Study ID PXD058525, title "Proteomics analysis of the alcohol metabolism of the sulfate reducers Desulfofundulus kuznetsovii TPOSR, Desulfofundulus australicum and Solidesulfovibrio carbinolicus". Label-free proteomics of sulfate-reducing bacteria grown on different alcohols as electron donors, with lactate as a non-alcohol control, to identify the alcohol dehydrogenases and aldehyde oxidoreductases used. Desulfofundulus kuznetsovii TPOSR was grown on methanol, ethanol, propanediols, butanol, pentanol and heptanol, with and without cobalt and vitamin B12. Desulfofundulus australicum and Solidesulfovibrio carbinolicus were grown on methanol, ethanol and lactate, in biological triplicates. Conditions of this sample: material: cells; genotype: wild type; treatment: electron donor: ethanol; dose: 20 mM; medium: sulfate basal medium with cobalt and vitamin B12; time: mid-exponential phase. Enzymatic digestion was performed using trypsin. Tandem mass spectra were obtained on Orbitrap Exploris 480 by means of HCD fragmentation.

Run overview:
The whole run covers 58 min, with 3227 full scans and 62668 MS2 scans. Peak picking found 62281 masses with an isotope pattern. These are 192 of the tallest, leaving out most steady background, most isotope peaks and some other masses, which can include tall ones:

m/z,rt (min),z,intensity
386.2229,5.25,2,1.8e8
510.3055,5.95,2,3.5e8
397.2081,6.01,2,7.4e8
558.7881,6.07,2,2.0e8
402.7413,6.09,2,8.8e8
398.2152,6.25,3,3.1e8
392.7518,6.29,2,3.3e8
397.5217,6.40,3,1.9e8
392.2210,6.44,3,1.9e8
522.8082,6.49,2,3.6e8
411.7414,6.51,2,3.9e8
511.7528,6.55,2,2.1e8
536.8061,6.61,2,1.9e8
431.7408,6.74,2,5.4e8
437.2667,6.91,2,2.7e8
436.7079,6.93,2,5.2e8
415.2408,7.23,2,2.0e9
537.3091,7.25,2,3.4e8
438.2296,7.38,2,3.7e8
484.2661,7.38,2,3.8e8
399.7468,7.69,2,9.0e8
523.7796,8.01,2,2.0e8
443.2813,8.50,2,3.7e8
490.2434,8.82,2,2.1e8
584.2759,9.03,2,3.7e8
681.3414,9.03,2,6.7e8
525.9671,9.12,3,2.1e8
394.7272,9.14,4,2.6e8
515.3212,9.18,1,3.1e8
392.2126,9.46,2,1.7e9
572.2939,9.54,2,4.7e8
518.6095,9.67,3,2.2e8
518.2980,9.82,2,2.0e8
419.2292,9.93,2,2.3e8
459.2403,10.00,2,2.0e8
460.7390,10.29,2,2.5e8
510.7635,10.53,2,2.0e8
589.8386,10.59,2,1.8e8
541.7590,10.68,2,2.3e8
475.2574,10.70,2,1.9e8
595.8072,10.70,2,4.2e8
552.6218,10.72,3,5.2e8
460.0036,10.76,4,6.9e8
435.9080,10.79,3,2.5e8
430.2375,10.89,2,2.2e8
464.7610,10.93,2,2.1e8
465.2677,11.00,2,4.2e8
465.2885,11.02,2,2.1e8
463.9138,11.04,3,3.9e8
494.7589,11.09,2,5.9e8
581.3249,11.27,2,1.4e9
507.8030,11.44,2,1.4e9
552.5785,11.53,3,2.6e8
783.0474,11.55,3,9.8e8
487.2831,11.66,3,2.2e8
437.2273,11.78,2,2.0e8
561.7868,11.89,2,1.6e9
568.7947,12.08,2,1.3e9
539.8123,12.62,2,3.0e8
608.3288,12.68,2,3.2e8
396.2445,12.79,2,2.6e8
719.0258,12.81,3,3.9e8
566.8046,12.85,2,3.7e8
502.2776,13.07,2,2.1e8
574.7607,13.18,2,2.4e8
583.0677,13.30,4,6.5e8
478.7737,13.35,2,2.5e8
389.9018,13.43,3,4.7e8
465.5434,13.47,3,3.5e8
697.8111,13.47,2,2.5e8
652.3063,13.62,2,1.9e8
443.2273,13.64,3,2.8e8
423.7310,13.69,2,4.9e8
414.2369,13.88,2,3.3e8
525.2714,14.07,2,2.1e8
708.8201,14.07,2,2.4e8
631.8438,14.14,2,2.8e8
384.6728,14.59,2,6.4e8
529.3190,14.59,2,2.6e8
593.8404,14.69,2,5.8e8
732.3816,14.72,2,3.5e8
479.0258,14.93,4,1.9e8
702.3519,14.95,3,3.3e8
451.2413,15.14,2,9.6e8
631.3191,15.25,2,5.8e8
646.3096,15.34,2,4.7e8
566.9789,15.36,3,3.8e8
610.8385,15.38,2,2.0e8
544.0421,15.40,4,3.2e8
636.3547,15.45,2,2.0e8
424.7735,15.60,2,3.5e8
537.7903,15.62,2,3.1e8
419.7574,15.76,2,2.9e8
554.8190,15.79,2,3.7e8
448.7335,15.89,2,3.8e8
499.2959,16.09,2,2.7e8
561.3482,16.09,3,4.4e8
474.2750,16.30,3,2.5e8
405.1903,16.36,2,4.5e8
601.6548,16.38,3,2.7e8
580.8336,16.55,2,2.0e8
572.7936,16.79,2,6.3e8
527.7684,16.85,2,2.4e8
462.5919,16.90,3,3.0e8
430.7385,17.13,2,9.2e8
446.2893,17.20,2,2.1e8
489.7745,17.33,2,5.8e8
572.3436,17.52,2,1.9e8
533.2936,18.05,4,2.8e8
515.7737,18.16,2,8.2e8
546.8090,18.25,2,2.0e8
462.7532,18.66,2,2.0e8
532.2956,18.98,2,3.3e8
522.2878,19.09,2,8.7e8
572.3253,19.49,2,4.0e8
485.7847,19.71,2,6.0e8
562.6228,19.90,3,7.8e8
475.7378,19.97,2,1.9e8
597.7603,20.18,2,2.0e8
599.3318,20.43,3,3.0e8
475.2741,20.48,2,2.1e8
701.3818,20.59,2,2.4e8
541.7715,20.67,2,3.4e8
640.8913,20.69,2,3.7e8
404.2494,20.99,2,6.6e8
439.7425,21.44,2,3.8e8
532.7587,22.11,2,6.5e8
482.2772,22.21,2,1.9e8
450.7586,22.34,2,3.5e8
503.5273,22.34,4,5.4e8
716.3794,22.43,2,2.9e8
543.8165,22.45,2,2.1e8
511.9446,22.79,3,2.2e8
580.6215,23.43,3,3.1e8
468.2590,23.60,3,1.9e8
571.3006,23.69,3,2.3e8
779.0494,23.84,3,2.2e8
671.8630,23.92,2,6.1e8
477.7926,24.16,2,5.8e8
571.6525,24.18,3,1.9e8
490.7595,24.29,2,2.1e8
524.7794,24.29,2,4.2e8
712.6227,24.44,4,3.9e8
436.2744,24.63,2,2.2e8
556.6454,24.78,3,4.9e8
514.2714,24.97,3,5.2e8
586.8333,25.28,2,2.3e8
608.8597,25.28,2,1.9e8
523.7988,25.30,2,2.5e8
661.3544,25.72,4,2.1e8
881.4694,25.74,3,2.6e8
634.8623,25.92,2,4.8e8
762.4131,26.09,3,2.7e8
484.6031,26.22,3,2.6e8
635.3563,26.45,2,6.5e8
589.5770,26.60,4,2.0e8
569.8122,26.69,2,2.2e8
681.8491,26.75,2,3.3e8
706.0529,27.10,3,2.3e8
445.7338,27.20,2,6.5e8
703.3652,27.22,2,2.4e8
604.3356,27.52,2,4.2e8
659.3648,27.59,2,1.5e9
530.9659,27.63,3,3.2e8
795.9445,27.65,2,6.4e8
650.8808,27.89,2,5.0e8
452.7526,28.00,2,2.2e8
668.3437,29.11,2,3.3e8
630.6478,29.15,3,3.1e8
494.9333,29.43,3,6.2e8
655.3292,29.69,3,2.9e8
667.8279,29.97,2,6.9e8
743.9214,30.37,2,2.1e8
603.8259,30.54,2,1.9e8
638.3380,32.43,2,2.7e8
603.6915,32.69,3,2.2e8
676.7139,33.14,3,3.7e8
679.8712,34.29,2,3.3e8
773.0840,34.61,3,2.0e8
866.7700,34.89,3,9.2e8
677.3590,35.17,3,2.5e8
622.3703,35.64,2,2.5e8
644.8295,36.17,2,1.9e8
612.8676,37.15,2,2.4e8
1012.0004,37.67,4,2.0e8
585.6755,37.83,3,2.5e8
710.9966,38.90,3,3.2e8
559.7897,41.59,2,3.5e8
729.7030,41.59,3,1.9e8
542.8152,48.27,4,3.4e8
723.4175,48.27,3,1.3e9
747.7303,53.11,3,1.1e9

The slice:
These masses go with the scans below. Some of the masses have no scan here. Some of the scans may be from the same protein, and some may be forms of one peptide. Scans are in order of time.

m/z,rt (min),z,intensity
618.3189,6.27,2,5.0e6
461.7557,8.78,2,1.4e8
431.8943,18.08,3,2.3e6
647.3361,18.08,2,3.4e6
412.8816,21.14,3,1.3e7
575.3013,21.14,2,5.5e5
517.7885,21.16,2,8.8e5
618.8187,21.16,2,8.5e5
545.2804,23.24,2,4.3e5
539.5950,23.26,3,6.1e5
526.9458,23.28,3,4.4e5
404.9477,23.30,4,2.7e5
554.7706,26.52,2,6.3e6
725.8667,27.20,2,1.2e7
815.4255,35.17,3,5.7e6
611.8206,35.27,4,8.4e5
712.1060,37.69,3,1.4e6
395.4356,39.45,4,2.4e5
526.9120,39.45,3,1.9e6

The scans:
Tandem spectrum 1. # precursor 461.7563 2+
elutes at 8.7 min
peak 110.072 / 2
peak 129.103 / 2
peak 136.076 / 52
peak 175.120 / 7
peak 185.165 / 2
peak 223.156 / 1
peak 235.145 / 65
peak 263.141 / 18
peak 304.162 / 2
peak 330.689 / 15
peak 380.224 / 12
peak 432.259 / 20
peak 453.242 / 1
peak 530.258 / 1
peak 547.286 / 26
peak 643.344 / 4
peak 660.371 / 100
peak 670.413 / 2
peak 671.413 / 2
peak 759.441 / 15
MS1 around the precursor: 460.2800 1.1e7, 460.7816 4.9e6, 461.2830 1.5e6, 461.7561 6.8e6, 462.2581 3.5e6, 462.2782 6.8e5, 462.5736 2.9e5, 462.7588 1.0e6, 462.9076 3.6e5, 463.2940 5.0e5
Hits: {"YVLDKER": "99%"}
Source protein: Heterodisulfide reductase subunit A (C3Y92_17700, A0A4P6I4P8, Solidesulfovibrio carbinolicus)
Interpreted peaks:
175.120	y1
304.162	y2
432.259	y3
547.286	y4
660.371	y5
330.689	y5²⁺
759.441	y6
380.224	y6²⁺
263.141	b2
530.258	y4-NH3
643.344	y5-NH3
235.145	a2
453.242	p-NH3²⁺
136.076	Y immonium

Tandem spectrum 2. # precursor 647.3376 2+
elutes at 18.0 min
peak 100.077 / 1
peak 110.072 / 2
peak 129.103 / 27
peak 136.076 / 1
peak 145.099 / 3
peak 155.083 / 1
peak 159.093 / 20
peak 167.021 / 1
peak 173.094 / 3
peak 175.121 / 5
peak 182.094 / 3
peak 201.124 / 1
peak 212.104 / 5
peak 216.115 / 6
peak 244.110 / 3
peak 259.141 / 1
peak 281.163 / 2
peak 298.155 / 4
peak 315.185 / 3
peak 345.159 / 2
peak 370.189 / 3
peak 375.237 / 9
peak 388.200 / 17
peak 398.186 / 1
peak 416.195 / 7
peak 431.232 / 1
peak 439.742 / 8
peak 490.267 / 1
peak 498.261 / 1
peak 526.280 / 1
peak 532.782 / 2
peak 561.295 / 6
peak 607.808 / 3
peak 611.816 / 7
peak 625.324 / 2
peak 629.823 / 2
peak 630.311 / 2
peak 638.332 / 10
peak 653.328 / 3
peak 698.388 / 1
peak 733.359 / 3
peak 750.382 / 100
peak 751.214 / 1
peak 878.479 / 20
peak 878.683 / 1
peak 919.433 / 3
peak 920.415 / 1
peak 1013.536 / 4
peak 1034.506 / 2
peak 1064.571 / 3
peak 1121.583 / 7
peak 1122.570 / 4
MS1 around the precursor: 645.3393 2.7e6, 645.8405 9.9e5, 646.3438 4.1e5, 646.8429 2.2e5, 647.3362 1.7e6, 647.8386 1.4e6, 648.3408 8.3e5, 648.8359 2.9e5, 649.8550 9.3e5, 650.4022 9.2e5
Hits: {"ATGWKPYDVTR": "99%"}
Source protein: Heterodisulfide reductase subunit A (C3Y92_17700, A0A4P6I4P8, Solidesulfovibrio carbinolicus)
Interpreted peaks:
175.121	y1
375.237	y3
490.267	y4
653.328	y5
750.382	y6
878.479	y7
439.742	y7²⁺
1064.571	y8
532.782	y8²⁺
1121.583	y9
561.295	y9²⁺
611.816	y10²⁺
173.094	b2
416.195	b4
919.433	b8
259.141	y2-NH3
733.359	y6-NH3
431.232	y7-NH3²⁺
155.083	b2-H2O
212.104	b3-H2O
398.186	b4-H2O
526.280	b5-H2O
145.099	a2
388.200	a4
638.332	p-H2O²⁺
201.124	VT internal
216.115	GW-CO internal
244.110	GW internal
315.185	WK internal
345.159	TGW internal
136.076	Y immonium
159.093	W immonium

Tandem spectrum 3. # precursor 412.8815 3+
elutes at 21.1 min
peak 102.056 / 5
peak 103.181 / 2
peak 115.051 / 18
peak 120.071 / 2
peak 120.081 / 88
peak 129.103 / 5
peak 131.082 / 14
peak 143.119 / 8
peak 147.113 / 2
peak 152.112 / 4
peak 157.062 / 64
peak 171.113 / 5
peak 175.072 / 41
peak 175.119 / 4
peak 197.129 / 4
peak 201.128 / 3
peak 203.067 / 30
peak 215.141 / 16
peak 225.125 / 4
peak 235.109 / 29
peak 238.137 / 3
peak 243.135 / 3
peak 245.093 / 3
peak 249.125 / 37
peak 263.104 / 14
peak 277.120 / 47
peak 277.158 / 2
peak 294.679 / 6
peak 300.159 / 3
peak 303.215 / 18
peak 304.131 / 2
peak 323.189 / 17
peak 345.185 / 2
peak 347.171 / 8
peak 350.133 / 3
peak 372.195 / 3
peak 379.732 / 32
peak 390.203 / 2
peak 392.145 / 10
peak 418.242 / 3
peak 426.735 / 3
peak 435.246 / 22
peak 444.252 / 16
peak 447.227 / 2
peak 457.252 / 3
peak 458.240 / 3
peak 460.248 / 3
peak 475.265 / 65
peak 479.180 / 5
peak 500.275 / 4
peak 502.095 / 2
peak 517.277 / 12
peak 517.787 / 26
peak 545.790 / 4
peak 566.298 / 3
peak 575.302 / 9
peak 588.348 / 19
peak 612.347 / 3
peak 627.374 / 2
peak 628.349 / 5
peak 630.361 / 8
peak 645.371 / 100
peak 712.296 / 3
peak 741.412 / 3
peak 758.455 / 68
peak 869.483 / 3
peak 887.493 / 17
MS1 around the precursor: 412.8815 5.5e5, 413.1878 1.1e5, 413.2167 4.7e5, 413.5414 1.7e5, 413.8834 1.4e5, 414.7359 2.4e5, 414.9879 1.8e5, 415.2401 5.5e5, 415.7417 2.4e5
Hits: {"SDFELGLGDRK": "99%"}
Source protein: Heterodisulfide reductase subunit A (C3Y92_17700, A0A4P6I4P8, Solidesulfovibrio carbinolicus)
Interpreted peaks:
147.113	y1
303.215	y2
152.112	y2²⁺
418.242	y3
475.265	y4
238.137	y4²⁺
588.348	y5
294.679	y5²⁺
645.371	y6
323.189	y6²⁺
758.455	y7
379.732	y7²⁺
887.493	y8
444.252	y8²⁺
517.787	y9²⁺
575.302	y10²⁺
203.067	b2
350.133	b3
479.180	b4
129.103	y1-H2O
457.252	y4-H2O
458.240	y4-NH3
628.349	y6-NH3
869.483	y8-H2O
435.246	y8-H2O²⁺
566.298	y10-H2O²⁺
175.072	a2
143.119	LG-CO internal
171.113	LG internal
215.141	EL-CO internal
225.125	EL-H2O internal
235.109	DF-CO internal
243.135	EL internal
249.125	FE-CO internal
263.104	DF internal
277.120	FE internal
300.159	ELG internal
372.195	FEL-H2O internal
390.203	FEL internal
392.145	DFE internal
447.227	FELG internal
102.056	E immonium
120.081	F immonium

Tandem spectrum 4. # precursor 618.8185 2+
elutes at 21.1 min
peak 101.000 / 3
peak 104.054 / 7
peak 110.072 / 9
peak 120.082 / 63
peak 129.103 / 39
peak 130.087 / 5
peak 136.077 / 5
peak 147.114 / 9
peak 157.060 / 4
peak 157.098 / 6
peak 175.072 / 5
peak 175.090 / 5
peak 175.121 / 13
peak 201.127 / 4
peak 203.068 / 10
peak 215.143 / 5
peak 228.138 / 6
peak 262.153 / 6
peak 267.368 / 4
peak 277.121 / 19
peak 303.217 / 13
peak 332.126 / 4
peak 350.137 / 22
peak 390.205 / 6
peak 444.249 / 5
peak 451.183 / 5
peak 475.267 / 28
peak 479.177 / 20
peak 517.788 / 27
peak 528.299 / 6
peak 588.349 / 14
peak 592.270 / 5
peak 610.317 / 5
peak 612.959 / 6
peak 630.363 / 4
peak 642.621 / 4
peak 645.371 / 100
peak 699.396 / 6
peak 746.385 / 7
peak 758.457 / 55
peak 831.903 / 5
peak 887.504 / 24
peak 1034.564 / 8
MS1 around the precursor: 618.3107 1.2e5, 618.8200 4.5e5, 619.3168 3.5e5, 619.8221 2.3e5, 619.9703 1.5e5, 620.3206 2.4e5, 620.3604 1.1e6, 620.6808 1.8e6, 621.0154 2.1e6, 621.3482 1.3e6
Same neutral mass as scan 3, at another charge and at about the same time. Shared peaks include scan 3's y2, y4, y5, y6, y7, y8, y8²⁺ and y9²⁺.
Hits: {"SDFELGLGDRK": "99%"}
Source protein: Heterodisulfide reductase subunit A (C3Y92_17700, A0A4P6I4P8, Solidesulfovibrio carbinolicus)
Interpreted peaks:
147.114	y1
303.217	y2
475.267	y4
588.349	y5
645.371	y6
758.457	y7
887.504	y8
444.249	y8²⁺
1034.564	y9
517.788	y9²⁺
203.068	b2
350.137	b3
479.177	b4
592.270	b5
129.103	y1-H2O
130.087	y1-NH3
332.126	b3-H2O
175.072	a2
451.183	a4
610.317	p-NH3²⁺
228.138	GLG internal
277.121	FE internal
390.205	FEL internal
120.082	F immonium

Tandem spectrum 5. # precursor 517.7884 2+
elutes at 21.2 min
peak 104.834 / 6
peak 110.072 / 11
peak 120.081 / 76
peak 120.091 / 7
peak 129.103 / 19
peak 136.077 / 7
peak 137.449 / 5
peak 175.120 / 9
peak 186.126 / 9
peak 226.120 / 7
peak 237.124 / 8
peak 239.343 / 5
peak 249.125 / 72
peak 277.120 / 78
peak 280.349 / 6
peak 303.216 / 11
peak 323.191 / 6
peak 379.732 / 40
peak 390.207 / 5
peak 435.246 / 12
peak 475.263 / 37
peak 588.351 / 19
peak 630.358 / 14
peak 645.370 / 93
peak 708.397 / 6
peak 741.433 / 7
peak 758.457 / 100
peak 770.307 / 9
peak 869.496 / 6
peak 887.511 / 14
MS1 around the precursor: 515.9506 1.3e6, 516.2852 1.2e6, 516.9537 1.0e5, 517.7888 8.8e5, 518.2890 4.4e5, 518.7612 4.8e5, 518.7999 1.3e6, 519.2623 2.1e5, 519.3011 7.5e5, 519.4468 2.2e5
Against scan 4, this peptide measures about 202.06 Da lighter. The two peak together, so the shorter may have broken off the longer in the ion source. The peaks in common include that scan's y2, y4, y5, y6, y7 and y8. Moved by the same mass: scan 4's b4 to 277.120 (b2 here), b5 to 390.207 (b3 here).
Hits: {"FELGLGDRK": "99%"}
Source protein: Heterodisulfide reductase subunit A (C3Y92_17700, A0A4P6I4P8, Solidesulfovibrio carbinolicus)
Interpreted peaks:
303.216	y2
475.263	y4
588.351	y5
645.370	y6
323.191	y6²⁺
758.457	y7
379.732	y7²⁺
887.511	y8
277.120	b2
390.207	b3
129.103	y1-H2O
741.433	y7-NH3
869.496	y8-H2O
435.246	y8-H2O²⁺
249.125	a2
120.081	F immonium

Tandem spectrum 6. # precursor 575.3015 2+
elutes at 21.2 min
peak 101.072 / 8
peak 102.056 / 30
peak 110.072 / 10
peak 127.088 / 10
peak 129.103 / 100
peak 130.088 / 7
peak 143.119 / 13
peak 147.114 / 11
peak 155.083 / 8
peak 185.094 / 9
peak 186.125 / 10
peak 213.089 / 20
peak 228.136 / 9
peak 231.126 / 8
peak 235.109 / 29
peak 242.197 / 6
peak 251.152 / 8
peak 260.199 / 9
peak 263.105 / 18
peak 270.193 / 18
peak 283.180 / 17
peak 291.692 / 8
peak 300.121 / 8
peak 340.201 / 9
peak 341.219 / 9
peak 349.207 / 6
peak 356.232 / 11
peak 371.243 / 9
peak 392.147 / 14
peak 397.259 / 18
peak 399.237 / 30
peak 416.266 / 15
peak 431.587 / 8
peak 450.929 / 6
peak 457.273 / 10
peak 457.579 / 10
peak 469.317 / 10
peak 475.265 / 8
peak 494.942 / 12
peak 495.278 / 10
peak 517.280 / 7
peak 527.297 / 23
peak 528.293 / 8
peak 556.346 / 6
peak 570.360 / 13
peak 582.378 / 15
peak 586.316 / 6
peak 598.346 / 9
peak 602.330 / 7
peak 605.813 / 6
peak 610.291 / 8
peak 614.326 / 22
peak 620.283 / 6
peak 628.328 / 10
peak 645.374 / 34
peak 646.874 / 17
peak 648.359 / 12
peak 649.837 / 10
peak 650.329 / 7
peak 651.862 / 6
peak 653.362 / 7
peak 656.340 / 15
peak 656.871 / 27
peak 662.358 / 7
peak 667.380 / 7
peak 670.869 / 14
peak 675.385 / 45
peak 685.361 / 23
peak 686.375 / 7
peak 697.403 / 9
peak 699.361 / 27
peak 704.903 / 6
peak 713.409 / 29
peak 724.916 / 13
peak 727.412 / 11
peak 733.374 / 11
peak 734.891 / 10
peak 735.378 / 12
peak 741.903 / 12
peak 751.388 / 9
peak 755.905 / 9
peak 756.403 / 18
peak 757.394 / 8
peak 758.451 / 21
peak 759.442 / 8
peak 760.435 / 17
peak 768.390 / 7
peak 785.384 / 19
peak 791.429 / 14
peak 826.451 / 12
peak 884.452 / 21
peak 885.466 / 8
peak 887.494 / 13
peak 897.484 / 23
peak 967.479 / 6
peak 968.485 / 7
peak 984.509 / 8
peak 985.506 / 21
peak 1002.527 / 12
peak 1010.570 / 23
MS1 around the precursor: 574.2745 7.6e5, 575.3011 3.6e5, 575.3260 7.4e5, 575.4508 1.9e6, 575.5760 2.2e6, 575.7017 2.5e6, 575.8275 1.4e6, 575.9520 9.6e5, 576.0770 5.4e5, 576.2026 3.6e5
Against scan 4, this peptide measures about 87.03 Da lighter. The two peak together, so the shorter may have broken off the longer in the ion source. Shared peaks include that scan's y1, y4, y6, y7 and y8. Shifted by that mass: scan 4's b3 to 263.105 (b2 here), b4 to 392.147 (b3 here).
Hits: {"DFELGLGDRK": "75%"}
Source protein: Heterodisulfide reductase subunit A (C3Y92_17700, A0A4P6I4P8, Solidesulfovibrio carbinolicus), if the peptide is right
Interpreted peaks:
147.114	y1
475.265	y4
645.374	y6
758.451	y7
887.494	y8
263.105	b2
392.147	b3
129.103	y1-H2O
130.088	y1-NH3
235.109	a2
102.056	E immonium

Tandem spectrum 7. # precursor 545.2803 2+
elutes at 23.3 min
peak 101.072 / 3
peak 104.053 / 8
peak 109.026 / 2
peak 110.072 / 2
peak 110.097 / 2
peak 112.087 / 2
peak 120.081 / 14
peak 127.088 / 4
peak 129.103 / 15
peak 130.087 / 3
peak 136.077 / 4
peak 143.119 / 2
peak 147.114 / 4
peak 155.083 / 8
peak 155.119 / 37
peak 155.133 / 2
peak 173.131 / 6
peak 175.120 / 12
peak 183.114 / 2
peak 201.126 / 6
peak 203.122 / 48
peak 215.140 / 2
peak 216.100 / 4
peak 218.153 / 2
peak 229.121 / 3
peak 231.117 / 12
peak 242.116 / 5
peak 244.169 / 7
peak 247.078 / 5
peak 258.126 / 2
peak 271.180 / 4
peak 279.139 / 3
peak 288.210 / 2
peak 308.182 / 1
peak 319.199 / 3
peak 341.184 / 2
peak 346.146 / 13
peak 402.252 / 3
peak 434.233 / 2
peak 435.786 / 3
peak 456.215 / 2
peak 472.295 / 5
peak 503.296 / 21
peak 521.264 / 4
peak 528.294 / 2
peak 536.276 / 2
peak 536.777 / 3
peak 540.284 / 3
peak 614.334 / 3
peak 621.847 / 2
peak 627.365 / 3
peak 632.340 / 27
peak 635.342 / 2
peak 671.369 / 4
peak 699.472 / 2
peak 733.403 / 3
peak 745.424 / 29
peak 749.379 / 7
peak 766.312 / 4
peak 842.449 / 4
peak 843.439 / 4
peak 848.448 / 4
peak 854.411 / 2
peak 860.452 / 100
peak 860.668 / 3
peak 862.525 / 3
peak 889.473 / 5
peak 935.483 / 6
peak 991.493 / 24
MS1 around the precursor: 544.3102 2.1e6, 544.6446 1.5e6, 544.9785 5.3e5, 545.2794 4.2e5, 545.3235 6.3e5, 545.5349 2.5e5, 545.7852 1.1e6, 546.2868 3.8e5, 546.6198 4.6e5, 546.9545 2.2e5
Hits: {"PGSVDLSDTAK": "90%"}
Source protein: Heterodisulfide reductase subunit A (C3Y92_17700, A0A4P6I4P8, Solidesulfovibrio carbinolicus)
Interpreted peaks:
147.114	y1
218.153	y2
319.199	y3
434.233	y4
521.264	y5
749.379	y7
848.448	y8
935.483	y9
155.083	b2
242.116	b3
341.184	b4
456.215	b5
129.103	y1-H2O
130.087	y1-NH3
201.126	y2-NH3
854.411	b9-H2O
127.088	a2
536.276	p-H2O²⁺
536.777	p-H2O²⁺+i

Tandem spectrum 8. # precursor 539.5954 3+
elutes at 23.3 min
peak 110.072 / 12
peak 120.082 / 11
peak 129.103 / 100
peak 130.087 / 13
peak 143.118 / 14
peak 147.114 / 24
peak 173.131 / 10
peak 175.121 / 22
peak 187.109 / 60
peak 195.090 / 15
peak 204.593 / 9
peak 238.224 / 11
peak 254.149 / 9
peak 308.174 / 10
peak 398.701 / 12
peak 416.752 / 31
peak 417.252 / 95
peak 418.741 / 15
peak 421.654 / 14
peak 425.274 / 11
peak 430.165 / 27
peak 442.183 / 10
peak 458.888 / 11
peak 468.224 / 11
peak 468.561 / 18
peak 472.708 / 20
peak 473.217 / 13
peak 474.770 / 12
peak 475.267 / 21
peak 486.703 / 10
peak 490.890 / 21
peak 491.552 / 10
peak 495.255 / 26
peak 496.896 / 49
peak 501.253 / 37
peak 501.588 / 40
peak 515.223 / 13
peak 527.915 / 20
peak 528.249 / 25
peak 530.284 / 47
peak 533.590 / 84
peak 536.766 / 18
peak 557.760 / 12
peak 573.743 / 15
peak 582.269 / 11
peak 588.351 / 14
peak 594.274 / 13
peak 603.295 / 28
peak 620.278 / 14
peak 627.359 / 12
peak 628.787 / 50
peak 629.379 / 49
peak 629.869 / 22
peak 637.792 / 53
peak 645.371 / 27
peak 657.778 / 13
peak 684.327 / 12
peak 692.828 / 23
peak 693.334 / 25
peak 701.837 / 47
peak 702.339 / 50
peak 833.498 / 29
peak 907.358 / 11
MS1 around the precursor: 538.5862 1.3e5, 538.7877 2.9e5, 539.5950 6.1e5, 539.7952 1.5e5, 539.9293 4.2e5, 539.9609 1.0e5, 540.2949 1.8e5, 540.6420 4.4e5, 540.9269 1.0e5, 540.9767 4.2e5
Against scan 3, this peptide measures about 380.14 Da heavier. Recurring here: scan 3's y1, y4, y5 and y6.
Hits: {"DVKSDFELGLGDRK, carrying a calcium ion in place of two protons (+37.947 Da) at an undetermined site": "90%"}
Source protein: Heterodisulfide reductase subunit A (C3Y92_17700, A0A4P6I4P8, Solidesulfovibrio carbinolicus)
Interpreted peaks:
147.114	y1
475.267	y4
588.351	y5
645.371	y6
536.766	y9²⁺
594.274	y10²⁺
637.792	y11²⁺
701.837	y12²⁺
501.253	y13³⁺
430.165	b7²⁺
486.703	b8²⁺
515.223	b9²⁺
657.778	b12²⁺
129.103	y1-H2O
130.087	y1-NH3
627.359	y6-H2O
528.249	y9-NH3²⁺
628.787	y11-H2O²⁺
692.828	y12-H2O²⁺
693.334	y12-NH3²⁺
421.654	b7-NH3²⁺
187.109	a2
533.590	p-H2O³⁺
120.082	F immonium
501.588	y13³⁺+i
702.339	y12²⁺+i

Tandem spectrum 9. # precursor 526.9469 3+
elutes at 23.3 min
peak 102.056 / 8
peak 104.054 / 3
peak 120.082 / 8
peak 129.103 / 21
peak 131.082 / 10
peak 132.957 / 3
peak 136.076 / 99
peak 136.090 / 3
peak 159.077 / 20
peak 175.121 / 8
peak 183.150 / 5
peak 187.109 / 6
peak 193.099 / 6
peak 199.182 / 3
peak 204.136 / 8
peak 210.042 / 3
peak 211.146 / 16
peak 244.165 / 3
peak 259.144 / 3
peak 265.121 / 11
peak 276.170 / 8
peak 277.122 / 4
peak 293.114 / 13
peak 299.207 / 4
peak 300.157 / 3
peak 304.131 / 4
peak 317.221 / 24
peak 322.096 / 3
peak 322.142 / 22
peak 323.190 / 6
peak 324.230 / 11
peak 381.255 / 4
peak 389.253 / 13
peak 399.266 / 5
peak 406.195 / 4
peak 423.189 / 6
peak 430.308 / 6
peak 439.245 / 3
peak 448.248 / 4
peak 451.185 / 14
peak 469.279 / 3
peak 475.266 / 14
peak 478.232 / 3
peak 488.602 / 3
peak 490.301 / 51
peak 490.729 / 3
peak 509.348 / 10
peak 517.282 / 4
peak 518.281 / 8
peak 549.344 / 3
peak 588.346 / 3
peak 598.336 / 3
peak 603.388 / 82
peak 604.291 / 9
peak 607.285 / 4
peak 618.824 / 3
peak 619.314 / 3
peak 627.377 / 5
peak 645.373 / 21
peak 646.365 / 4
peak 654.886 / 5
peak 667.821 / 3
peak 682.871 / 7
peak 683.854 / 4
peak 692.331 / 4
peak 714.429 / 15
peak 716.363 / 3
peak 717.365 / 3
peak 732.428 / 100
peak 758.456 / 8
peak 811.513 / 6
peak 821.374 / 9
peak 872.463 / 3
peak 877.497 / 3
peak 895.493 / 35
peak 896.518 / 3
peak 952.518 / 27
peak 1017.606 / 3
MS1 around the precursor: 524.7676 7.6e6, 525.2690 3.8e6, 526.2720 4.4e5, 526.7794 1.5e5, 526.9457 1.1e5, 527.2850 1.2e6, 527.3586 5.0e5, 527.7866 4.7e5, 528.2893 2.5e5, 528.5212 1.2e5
Against scan 8, the neutral mass is about 37.95 Da lighter. The peaks in common include scan 8's y4, y5 and y6. Moved by the same mass, divided by the ion's charge: scan 8's y11²⁺ to 618.824, y12²⁺ to 682.871, y13³⁺ to 488.602.
Hits: {"DVKSDFELGLGDRK": "90%"}
Source protein: Heterodisulfide reductase subunit A (C3Y92_17700, A0A4P6I4P8, Solidesulfovibrio carbinolicus)
Interpreted peaks:
475.266	y4
588.346	y5
645.373	y6
323.190	y6²⁺
758.456	y7
618.824	y11²⁺
682.871	y12²⁺
488.602	y13³⁺
692.331	b6
821.374	b7
129.103	y1-H2O
187.109	a2
102.056	E immonium
120.082	F immonium
Probably mixed in: TGYELTLTR [z=2] - b2 159.077, y1 175.121, y2 276.170, b3 322.142, y3 389.253, b4 451.185, y4 490.301, y5 603.388, y6 732.428, y7 895.493, y8 952.518

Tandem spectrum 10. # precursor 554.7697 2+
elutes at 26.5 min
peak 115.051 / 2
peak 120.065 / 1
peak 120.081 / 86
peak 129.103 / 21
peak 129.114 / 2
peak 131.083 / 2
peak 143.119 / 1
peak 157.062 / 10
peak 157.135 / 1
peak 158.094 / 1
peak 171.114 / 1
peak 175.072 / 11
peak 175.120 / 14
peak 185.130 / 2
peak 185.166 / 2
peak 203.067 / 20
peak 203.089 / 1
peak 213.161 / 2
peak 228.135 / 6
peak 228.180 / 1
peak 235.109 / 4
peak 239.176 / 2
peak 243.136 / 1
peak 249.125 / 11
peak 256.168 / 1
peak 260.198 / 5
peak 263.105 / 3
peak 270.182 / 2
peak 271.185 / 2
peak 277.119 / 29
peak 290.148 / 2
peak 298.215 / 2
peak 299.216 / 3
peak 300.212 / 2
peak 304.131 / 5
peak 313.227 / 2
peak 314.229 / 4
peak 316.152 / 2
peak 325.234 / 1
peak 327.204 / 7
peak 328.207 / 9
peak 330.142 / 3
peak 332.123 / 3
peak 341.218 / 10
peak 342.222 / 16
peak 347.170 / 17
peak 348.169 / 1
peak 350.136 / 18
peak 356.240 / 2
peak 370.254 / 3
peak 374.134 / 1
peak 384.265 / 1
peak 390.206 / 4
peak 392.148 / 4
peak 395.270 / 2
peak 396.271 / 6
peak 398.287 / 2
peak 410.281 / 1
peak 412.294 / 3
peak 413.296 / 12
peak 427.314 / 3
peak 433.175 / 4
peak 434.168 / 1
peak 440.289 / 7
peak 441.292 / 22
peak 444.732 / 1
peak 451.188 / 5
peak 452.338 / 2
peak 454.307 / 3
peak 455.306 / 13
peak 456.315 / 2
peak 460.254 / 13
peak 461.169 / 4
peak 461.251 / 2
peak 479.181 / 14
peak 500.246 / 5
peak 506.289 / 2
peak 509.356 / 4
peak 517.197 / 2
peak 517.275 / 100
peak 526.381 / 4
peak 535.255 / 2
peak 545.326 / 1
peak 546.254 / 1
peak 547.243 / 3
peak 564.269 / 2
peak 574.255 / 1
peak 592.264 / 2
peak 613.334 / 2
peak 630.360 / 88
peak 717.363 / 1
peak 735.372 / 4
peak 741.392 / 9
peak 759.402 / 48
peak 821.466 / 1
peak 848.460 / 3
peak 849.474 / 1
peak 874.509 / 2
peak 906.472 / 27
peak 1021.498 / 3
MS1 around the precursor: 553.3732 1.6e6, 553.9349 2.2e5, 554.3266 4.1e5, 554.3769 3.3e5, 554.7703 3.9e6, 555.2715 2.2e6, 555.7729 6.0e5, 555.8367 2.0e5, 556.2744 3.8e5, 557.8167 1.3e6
Compared with scan 4, this peptide measures about 128.10 Da lighter. The peaks in common include that scan's b2, b3, b4 and b5. Moved by the same mass: that scan's y2 to 175.120 (y1 here), y4 to 347.170 (y3 here), y5 to 460.254 (y4 here), y6 to 517.275 (y5 here), y7 to 630.360 (y6 here).
Hits: {"SDFELGLGDR": "99%"}
Source protein: Heterodisulfide reductase subunit A (C3Y92_17700, A0A4P6I4P8, Solidesulfovibrio carbinolicus)
Interpreted peaks:
175.120	y1
290.148	y2
347.170	y3
460.254	y4
517.275	y5
630.360	y6
759.402	y7
906.472	y8
1021.498	y9
203.067	b2
350.136	b3
479.181	b4
592.264	b5
158.094	y1-NH3
330.142	y3-NH3
500.246	y5-NH3
613.334	y6-NH3
741.392	y7-H2O
444.732	y8-H2O²⁺
332.123	b3-H2O
461.169	b4-H2O
574.255	b5-H2O
175.072	a2
451.188	a4
564.269	a5
546.254	p-NH3²⁺
143.119	LG-CO internal
171.114	LG internal
228.135	GLG internal
235.109	DF-CO internal
243.136	EL internal
249.125	FE-CO internal
263.105	DF internal
277.119	FE internal
341.218	LGLG internal
374.134	DFE-H2O internal
390.206	FEL internal
392.148	DFE internal
120.081	F immonium
129.114	R immonium

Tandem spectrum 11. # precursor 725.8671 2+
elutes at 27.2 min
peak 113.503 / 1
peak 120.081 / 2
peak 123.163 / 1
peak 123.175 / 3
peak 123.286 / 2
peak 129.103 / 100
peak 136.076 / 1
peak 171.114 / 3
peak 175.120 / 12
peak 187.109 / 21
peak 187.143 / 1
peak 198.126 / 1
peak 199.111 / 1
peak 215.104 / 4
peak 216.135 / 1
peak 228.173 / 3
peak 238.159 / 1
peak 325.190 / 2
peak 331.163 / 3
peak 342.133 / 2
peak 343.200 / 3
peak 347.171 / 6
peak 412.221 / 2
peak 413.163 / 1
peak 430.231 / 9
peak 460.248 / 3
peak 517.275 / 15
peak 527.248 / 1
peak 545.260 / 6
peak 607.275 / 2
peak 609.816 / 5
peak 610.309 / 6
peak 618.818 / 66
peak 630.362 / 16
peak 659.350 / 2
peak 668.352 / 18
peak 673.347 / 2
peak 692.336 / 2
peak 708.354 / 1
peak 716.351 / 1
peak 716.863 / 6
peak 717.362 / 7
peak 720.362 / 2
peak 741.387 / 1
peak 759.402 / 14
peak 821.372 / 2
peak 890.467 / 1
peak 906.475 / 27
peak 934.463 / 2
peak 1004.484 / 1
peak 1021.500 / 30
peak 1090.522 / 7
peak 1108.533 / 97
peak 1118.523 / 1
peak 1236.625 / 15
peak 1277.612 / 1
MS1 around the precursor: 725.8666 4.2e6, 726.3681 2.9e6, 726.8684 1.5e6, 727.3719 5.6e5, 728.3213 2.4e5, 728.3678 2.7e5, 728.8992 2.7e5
Compared with scan 9, this peptide measures about 128.10 Da lighter. Recurring here: scan 9's b6 and b7. Moved by the same mass, divided by the ion's charge: scan 9's y4 to 347.171 (y3 here), y6 to 517.275 (y5 here), y7 to 630.362 (y6 here), y12²⁺ to 618.818 (y11²⁺ here).
Hits: {"DVKSDFELGLGDR": "99%"}
Source protein: Heterodisulfide reductase subunit A (C3Y92_17700, A0A4P6I4P8, Solidesulfovibrio carbinolicus)
Interpreted peaks:
175.120	y1
347.171	y3
517.275	y5
630.362	y6
759.402	y7
906.475	y8
1021.500	y9
1108.533	y10
1236.625	y11
618.818	y11²⁺
668.352	y12²⁺
215.104	b2
343.200	b3
430.231	b4
545.260	b5
692.336	b6
821.372	b7
934.463	b8
741.387	y7-H2O
1090.522	y10-H2O
609.816	y11-H2O²⁺
610.309	y11-NH3²⁺
659.350	y12-H2O²⁺
325.190	b3-H2O
412.221	b4-H2O
527.248	b5-H2O
187.109	a2
716.863	p-H2O²⁺
171.114	LG internal
198.126	KS-H2O internal
216.135	KS internal
228.173	VK internal
331.163	KSD internal
120.081	F immonium
717.362	p-H2O²⁺+i

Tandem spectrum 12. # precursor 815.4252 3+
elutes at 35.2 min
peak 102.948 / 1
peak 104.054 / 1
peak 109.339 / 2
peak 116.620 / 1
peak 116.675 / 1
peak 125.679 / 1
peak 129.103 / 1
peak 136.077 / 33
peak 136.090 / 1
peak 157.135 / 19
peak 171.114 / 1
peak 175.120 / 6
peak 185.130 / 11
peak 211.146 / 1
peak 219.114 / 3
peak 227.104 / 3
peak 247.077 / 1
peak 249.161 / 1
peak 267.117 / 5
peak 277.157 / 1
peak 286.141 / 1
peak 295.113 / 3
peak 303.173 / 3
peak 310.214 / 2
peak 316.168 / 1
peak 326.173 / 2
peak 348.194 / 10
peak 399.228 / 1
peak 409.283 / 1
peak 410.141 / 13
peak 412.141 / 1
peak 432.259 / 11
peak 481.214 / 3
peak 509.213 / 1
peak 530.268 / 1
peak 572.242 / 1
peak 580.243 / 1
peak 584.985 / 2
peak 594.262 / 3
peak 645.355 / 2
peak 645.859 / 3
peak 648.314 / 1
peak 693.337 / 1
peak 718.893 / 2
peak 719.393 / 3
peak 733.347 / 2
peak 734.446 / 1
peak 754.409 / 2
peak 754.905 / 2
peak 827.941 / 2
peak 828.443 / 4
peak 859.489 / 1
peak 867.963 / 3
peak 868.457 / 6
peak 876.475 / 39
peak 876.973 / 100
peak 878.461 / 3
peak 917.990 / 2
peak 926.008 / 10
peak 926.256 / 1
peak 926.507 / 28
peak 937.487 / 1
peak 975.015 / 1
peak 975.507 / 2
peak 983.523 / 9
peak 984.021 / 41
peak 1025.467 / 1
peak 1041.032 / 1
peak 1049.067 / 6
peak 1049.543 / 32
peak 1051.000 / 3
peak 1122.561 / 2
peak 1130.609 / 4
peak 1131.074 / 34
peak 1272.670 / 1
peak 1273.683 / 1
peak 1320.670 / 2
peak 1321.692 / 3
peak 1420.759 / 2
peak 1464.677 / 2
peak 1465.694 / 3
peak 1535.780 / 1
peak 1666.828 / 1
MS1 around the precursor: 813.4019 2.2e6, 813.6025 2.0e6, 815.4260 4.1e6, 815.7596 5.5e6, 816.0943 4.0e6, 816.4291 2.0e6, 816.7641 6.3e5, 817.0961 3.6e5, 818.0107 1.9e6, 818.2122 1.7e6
Hits: {"ALYMDVPFAFPNRYVLDKER": "99%"}
Source protein: Heterodisulfide reductase subunit A (C3Y92_17700, A0A4P6I4P8, Solidesulfovibrio carbinolicus)
Interpreted peaks:
175.120	y1
432.259	y3
645.355	y10²⁺
718.893	y11²⁺
754.409	y12²⁺
827.941	y13²⁺
876.475	y14²⁺
926.008	y15²⁺
983.523	y16²⁺
185.130	b2
348.194	b3
594.262	b5
693.337	b6
1272.670	y10-NH3
867.963	y14-NH3²⁺
975.015	y16-NH3²⁺
157.135	a2
316.168	PFA internal
410.141	YMD internal
509.213	YMDV internal
104.054	M immonium
136.077	Y immonium
645.859	y10²⁺+i
754.905	y12²⁺+i
868.457	y14-NH3²⁺+i
1273.683	y10-NH3+i

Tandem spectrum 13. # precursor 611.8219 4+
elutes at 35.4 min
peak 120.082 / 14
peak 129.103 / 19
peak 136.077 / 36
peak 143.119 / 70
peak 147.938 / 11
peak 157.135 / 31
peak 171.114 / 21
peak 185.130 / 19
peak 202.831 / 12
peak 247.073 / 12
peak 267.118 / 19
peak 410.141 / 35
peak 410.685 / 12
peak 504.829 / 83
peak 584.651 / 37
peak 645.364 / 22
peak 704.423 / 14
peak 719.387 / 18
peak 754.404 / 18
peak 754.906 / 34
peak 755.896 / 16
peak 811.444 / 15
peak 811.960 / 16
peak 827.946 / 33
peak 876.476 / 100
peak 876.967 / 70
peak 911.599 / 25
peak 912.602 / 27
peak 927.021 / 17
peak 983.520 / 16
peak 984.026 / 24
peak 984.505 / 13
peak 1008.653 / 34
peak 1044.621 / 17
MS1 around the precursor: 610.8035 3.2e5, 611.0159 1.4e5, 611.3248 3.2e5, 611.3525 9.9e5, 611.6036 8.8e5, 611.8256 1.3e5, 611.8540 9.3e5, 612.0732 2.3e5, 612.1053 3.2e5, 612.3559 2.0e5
Same neutral mass as scan 12, at another charge and at about the same time. Shared peaks include scan 12's b2, y12²⁺, y13²⁺, y14²⁺ and y16²⁺.
Hits: {"ALYMDVPFAFPNRYVLDKER": "90%"}
Source protein: Heterodisulfide reductase subunit A (C3Y92_17700, A0A4P6I4P8, Solidesulfovibrio carbinolicus)
Interpreted peaks:
754.404	y12²⁺
827.946	y13²⁺
876.476	y14²⁺
584.651	y14³⁺
983.520	y16²⁺
185.130	b2
157.135	a2
410.141	YMD internal
120.082	F immonium
136.077	Y immonium
984.026	y16²⁺+i

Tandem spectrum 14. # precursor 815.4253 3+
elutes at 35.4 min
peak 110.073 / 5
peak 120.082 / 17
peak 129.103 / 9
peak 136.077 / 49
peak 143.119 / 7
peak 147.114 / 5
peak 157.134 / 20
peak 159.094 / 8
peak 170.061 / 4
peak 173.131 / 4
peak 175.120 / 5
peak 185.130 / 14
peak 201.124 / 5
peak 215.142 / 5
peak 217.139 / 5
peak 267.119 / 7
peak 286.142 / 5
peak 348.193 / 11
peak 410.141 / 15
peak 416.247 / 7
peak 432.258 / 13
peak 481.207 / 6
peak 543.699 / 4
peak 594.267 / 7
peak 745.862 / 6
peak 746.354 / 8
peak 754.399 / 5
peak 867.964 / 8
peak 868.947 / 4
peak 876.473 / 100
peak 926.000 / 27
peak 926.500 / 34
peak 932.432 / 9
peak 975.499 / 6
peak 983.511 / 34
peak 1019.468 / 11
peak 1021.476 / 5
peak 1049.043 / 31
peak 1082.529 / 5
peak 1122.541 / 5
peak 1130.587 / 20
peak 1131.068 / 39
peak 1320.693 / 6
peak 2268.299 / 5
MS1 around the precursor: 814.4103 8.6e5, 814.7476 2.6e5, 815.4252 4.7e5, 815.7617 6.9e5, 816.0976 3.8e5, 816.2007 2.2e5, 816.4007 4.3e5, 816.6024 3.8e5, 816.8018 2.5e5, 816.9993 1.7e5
The same precursor as scan 12 and at about the same time. Recurring here: scan 12's b3, b5, y1, y3, y12²⁺, y14²⁺, y15²⁺ and y16²⁺.
Hits: {"ALYMDVPFAFPNRYVLDKER": "90%"}
Source protein: Heterodisulfide reductase subunit A (C3Y92_17700, A0A4P6I4P8, Solidesulfovibrio carbinolicus)
Interpreted peaks:
175.120	y1
432.258	y3
754.399	y12²⁺
876.473	y14²⁺
926.000	y15²⁺
983.511	y16²⁺
1049.043	y17²⁺
1130.587	y18²⁺
185.130	b2
348.193	b3
594.267	b5
867.964	y14-NH3²⁺
157.134	a2
410.141	YMD internal
120.082	F immonium
136.077	Y immonium
926.500	y15²⁺+i

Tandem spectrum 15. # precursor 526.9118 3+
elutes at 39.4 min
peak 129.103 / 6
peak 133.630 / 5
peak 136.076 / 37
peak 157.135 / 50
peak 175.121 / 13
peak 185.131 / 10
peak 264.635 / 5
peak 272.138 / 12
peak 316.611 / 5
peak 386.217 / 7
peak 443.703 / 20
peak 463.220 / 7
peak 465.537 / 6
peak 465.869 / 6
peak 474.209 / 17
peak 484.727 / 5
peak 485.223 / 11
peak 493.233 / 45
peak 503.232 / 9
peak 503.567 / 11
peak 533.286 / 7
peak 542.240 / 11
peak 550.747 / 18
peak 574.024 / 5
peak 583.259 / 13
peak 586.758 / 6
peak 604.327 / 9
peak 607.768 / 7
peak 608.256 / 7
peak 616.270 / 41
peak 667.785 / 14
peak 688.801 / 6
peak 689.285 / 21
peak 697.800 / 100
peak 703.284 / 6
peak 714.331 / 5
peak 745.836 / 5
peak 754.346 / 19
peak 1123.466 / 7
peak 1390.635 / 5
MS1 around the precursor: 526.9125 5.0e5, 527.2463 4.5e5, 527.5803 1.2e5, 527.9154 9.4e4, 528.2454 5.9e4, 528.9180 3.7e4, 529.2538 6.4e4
Hits: no confident match

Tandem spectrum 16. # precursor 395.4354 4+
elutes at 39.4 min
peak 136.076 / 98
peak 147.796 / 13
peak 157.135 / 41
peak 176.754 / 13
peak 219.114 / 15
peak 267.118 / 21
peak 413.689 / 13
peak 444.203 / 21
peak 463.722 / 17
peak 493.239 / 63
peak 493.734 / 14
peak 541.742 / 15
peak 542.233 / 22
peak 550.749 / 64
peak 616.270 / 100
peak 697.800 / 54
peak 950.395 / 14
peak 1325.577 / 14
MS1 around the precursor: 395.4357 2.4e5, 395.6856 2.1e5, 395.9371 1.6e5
Hits: unassigned

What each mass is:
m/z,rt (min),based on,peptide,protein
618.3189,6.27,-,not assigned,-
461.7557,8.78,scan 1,YVLDKER,Heterodisulfide reductase subunit A (A0A4P6I4P8)
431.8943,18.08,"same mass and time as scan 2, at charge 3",ATGWKPYDVTR,Heterodisulfide reductase subunit A (A0A4P6I4P8)
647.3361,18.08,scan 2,ATGWKPYDVTR,Heterodisulfide reductase subunit A (A0A4P6I4P8)
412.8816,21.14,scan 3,SDFELGLGDRK,Heterodisulfide reductase subunit A (A0A4P6I4P8)
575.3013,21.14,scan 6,DFELGLGDRK (uncertain),"Heterodisulfide reductase subunit A (A0A4P6I4P8), if the peptide is right"
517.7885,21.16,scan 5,FELGLGDRK,Heterodisulfide reductase subunit A (A0A4P6I4P8)
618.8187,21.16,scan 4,SDFELGLGDRK,Heterodisulfide reductase subunit A (A0A4P6I4P8)
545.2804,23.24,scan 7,PGSVDLSDTAK,Heterodisulfide reductase subunit A (A0A4P6I4P8)
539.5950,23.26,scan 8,"DVKSDFELGLGDRK plus a calcium ion in place of two protons (+37.947 Da), site not determined",Heterodisulfide reductase subunit A (A0A4P6I4P8)
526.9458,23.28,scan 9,DVKSDFELGLGDRK,Heterodisulfide reductase subunit A (A0A4P6I4P8)
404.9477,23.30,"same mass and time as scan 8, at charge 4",DVKSDFELGLGDRK + a calcium ion in place of two protons (+37.947 Da) (site open),Heterodisulfide reductase subunit A (A0A4P6I4P8)
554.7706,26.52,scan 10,SDFELGLGDR,Heterodisulfide reductase subunit A (A0A4P6I4P8)
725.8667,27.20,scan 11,DVKSDFELGLGDR,Heterodisulfide reductase subunit A (A0A4P6I4P8)
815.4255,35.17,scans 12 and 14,ALYMDVPFAFPNRYVLDKER,Heterodisulfide reductase subunit A (A0A4P6I4P8)
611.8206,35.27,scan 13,ALYMDVPFAFPNRYVLDKER,Heterodisulfide reductase subunit A (A0A4P6I4P8)
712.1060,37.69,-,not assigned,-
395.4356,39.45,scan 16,not assigned,-
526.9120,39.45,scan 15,not assigned,-

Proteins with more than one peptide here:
- Scans 1, 2, 3, 4, 5, 7, 8, 9, 10, 11, 12, 13 and 14: 9 peptides of Heterodisulfide reductase subunit A (C3Y92_17700, A0A4P6I4P8, Solidesulfovibrio carbinolicus). These scans cover residues 103-113, 118-151 and 185-195 of its 413 residues. Scan 6 may belong here too.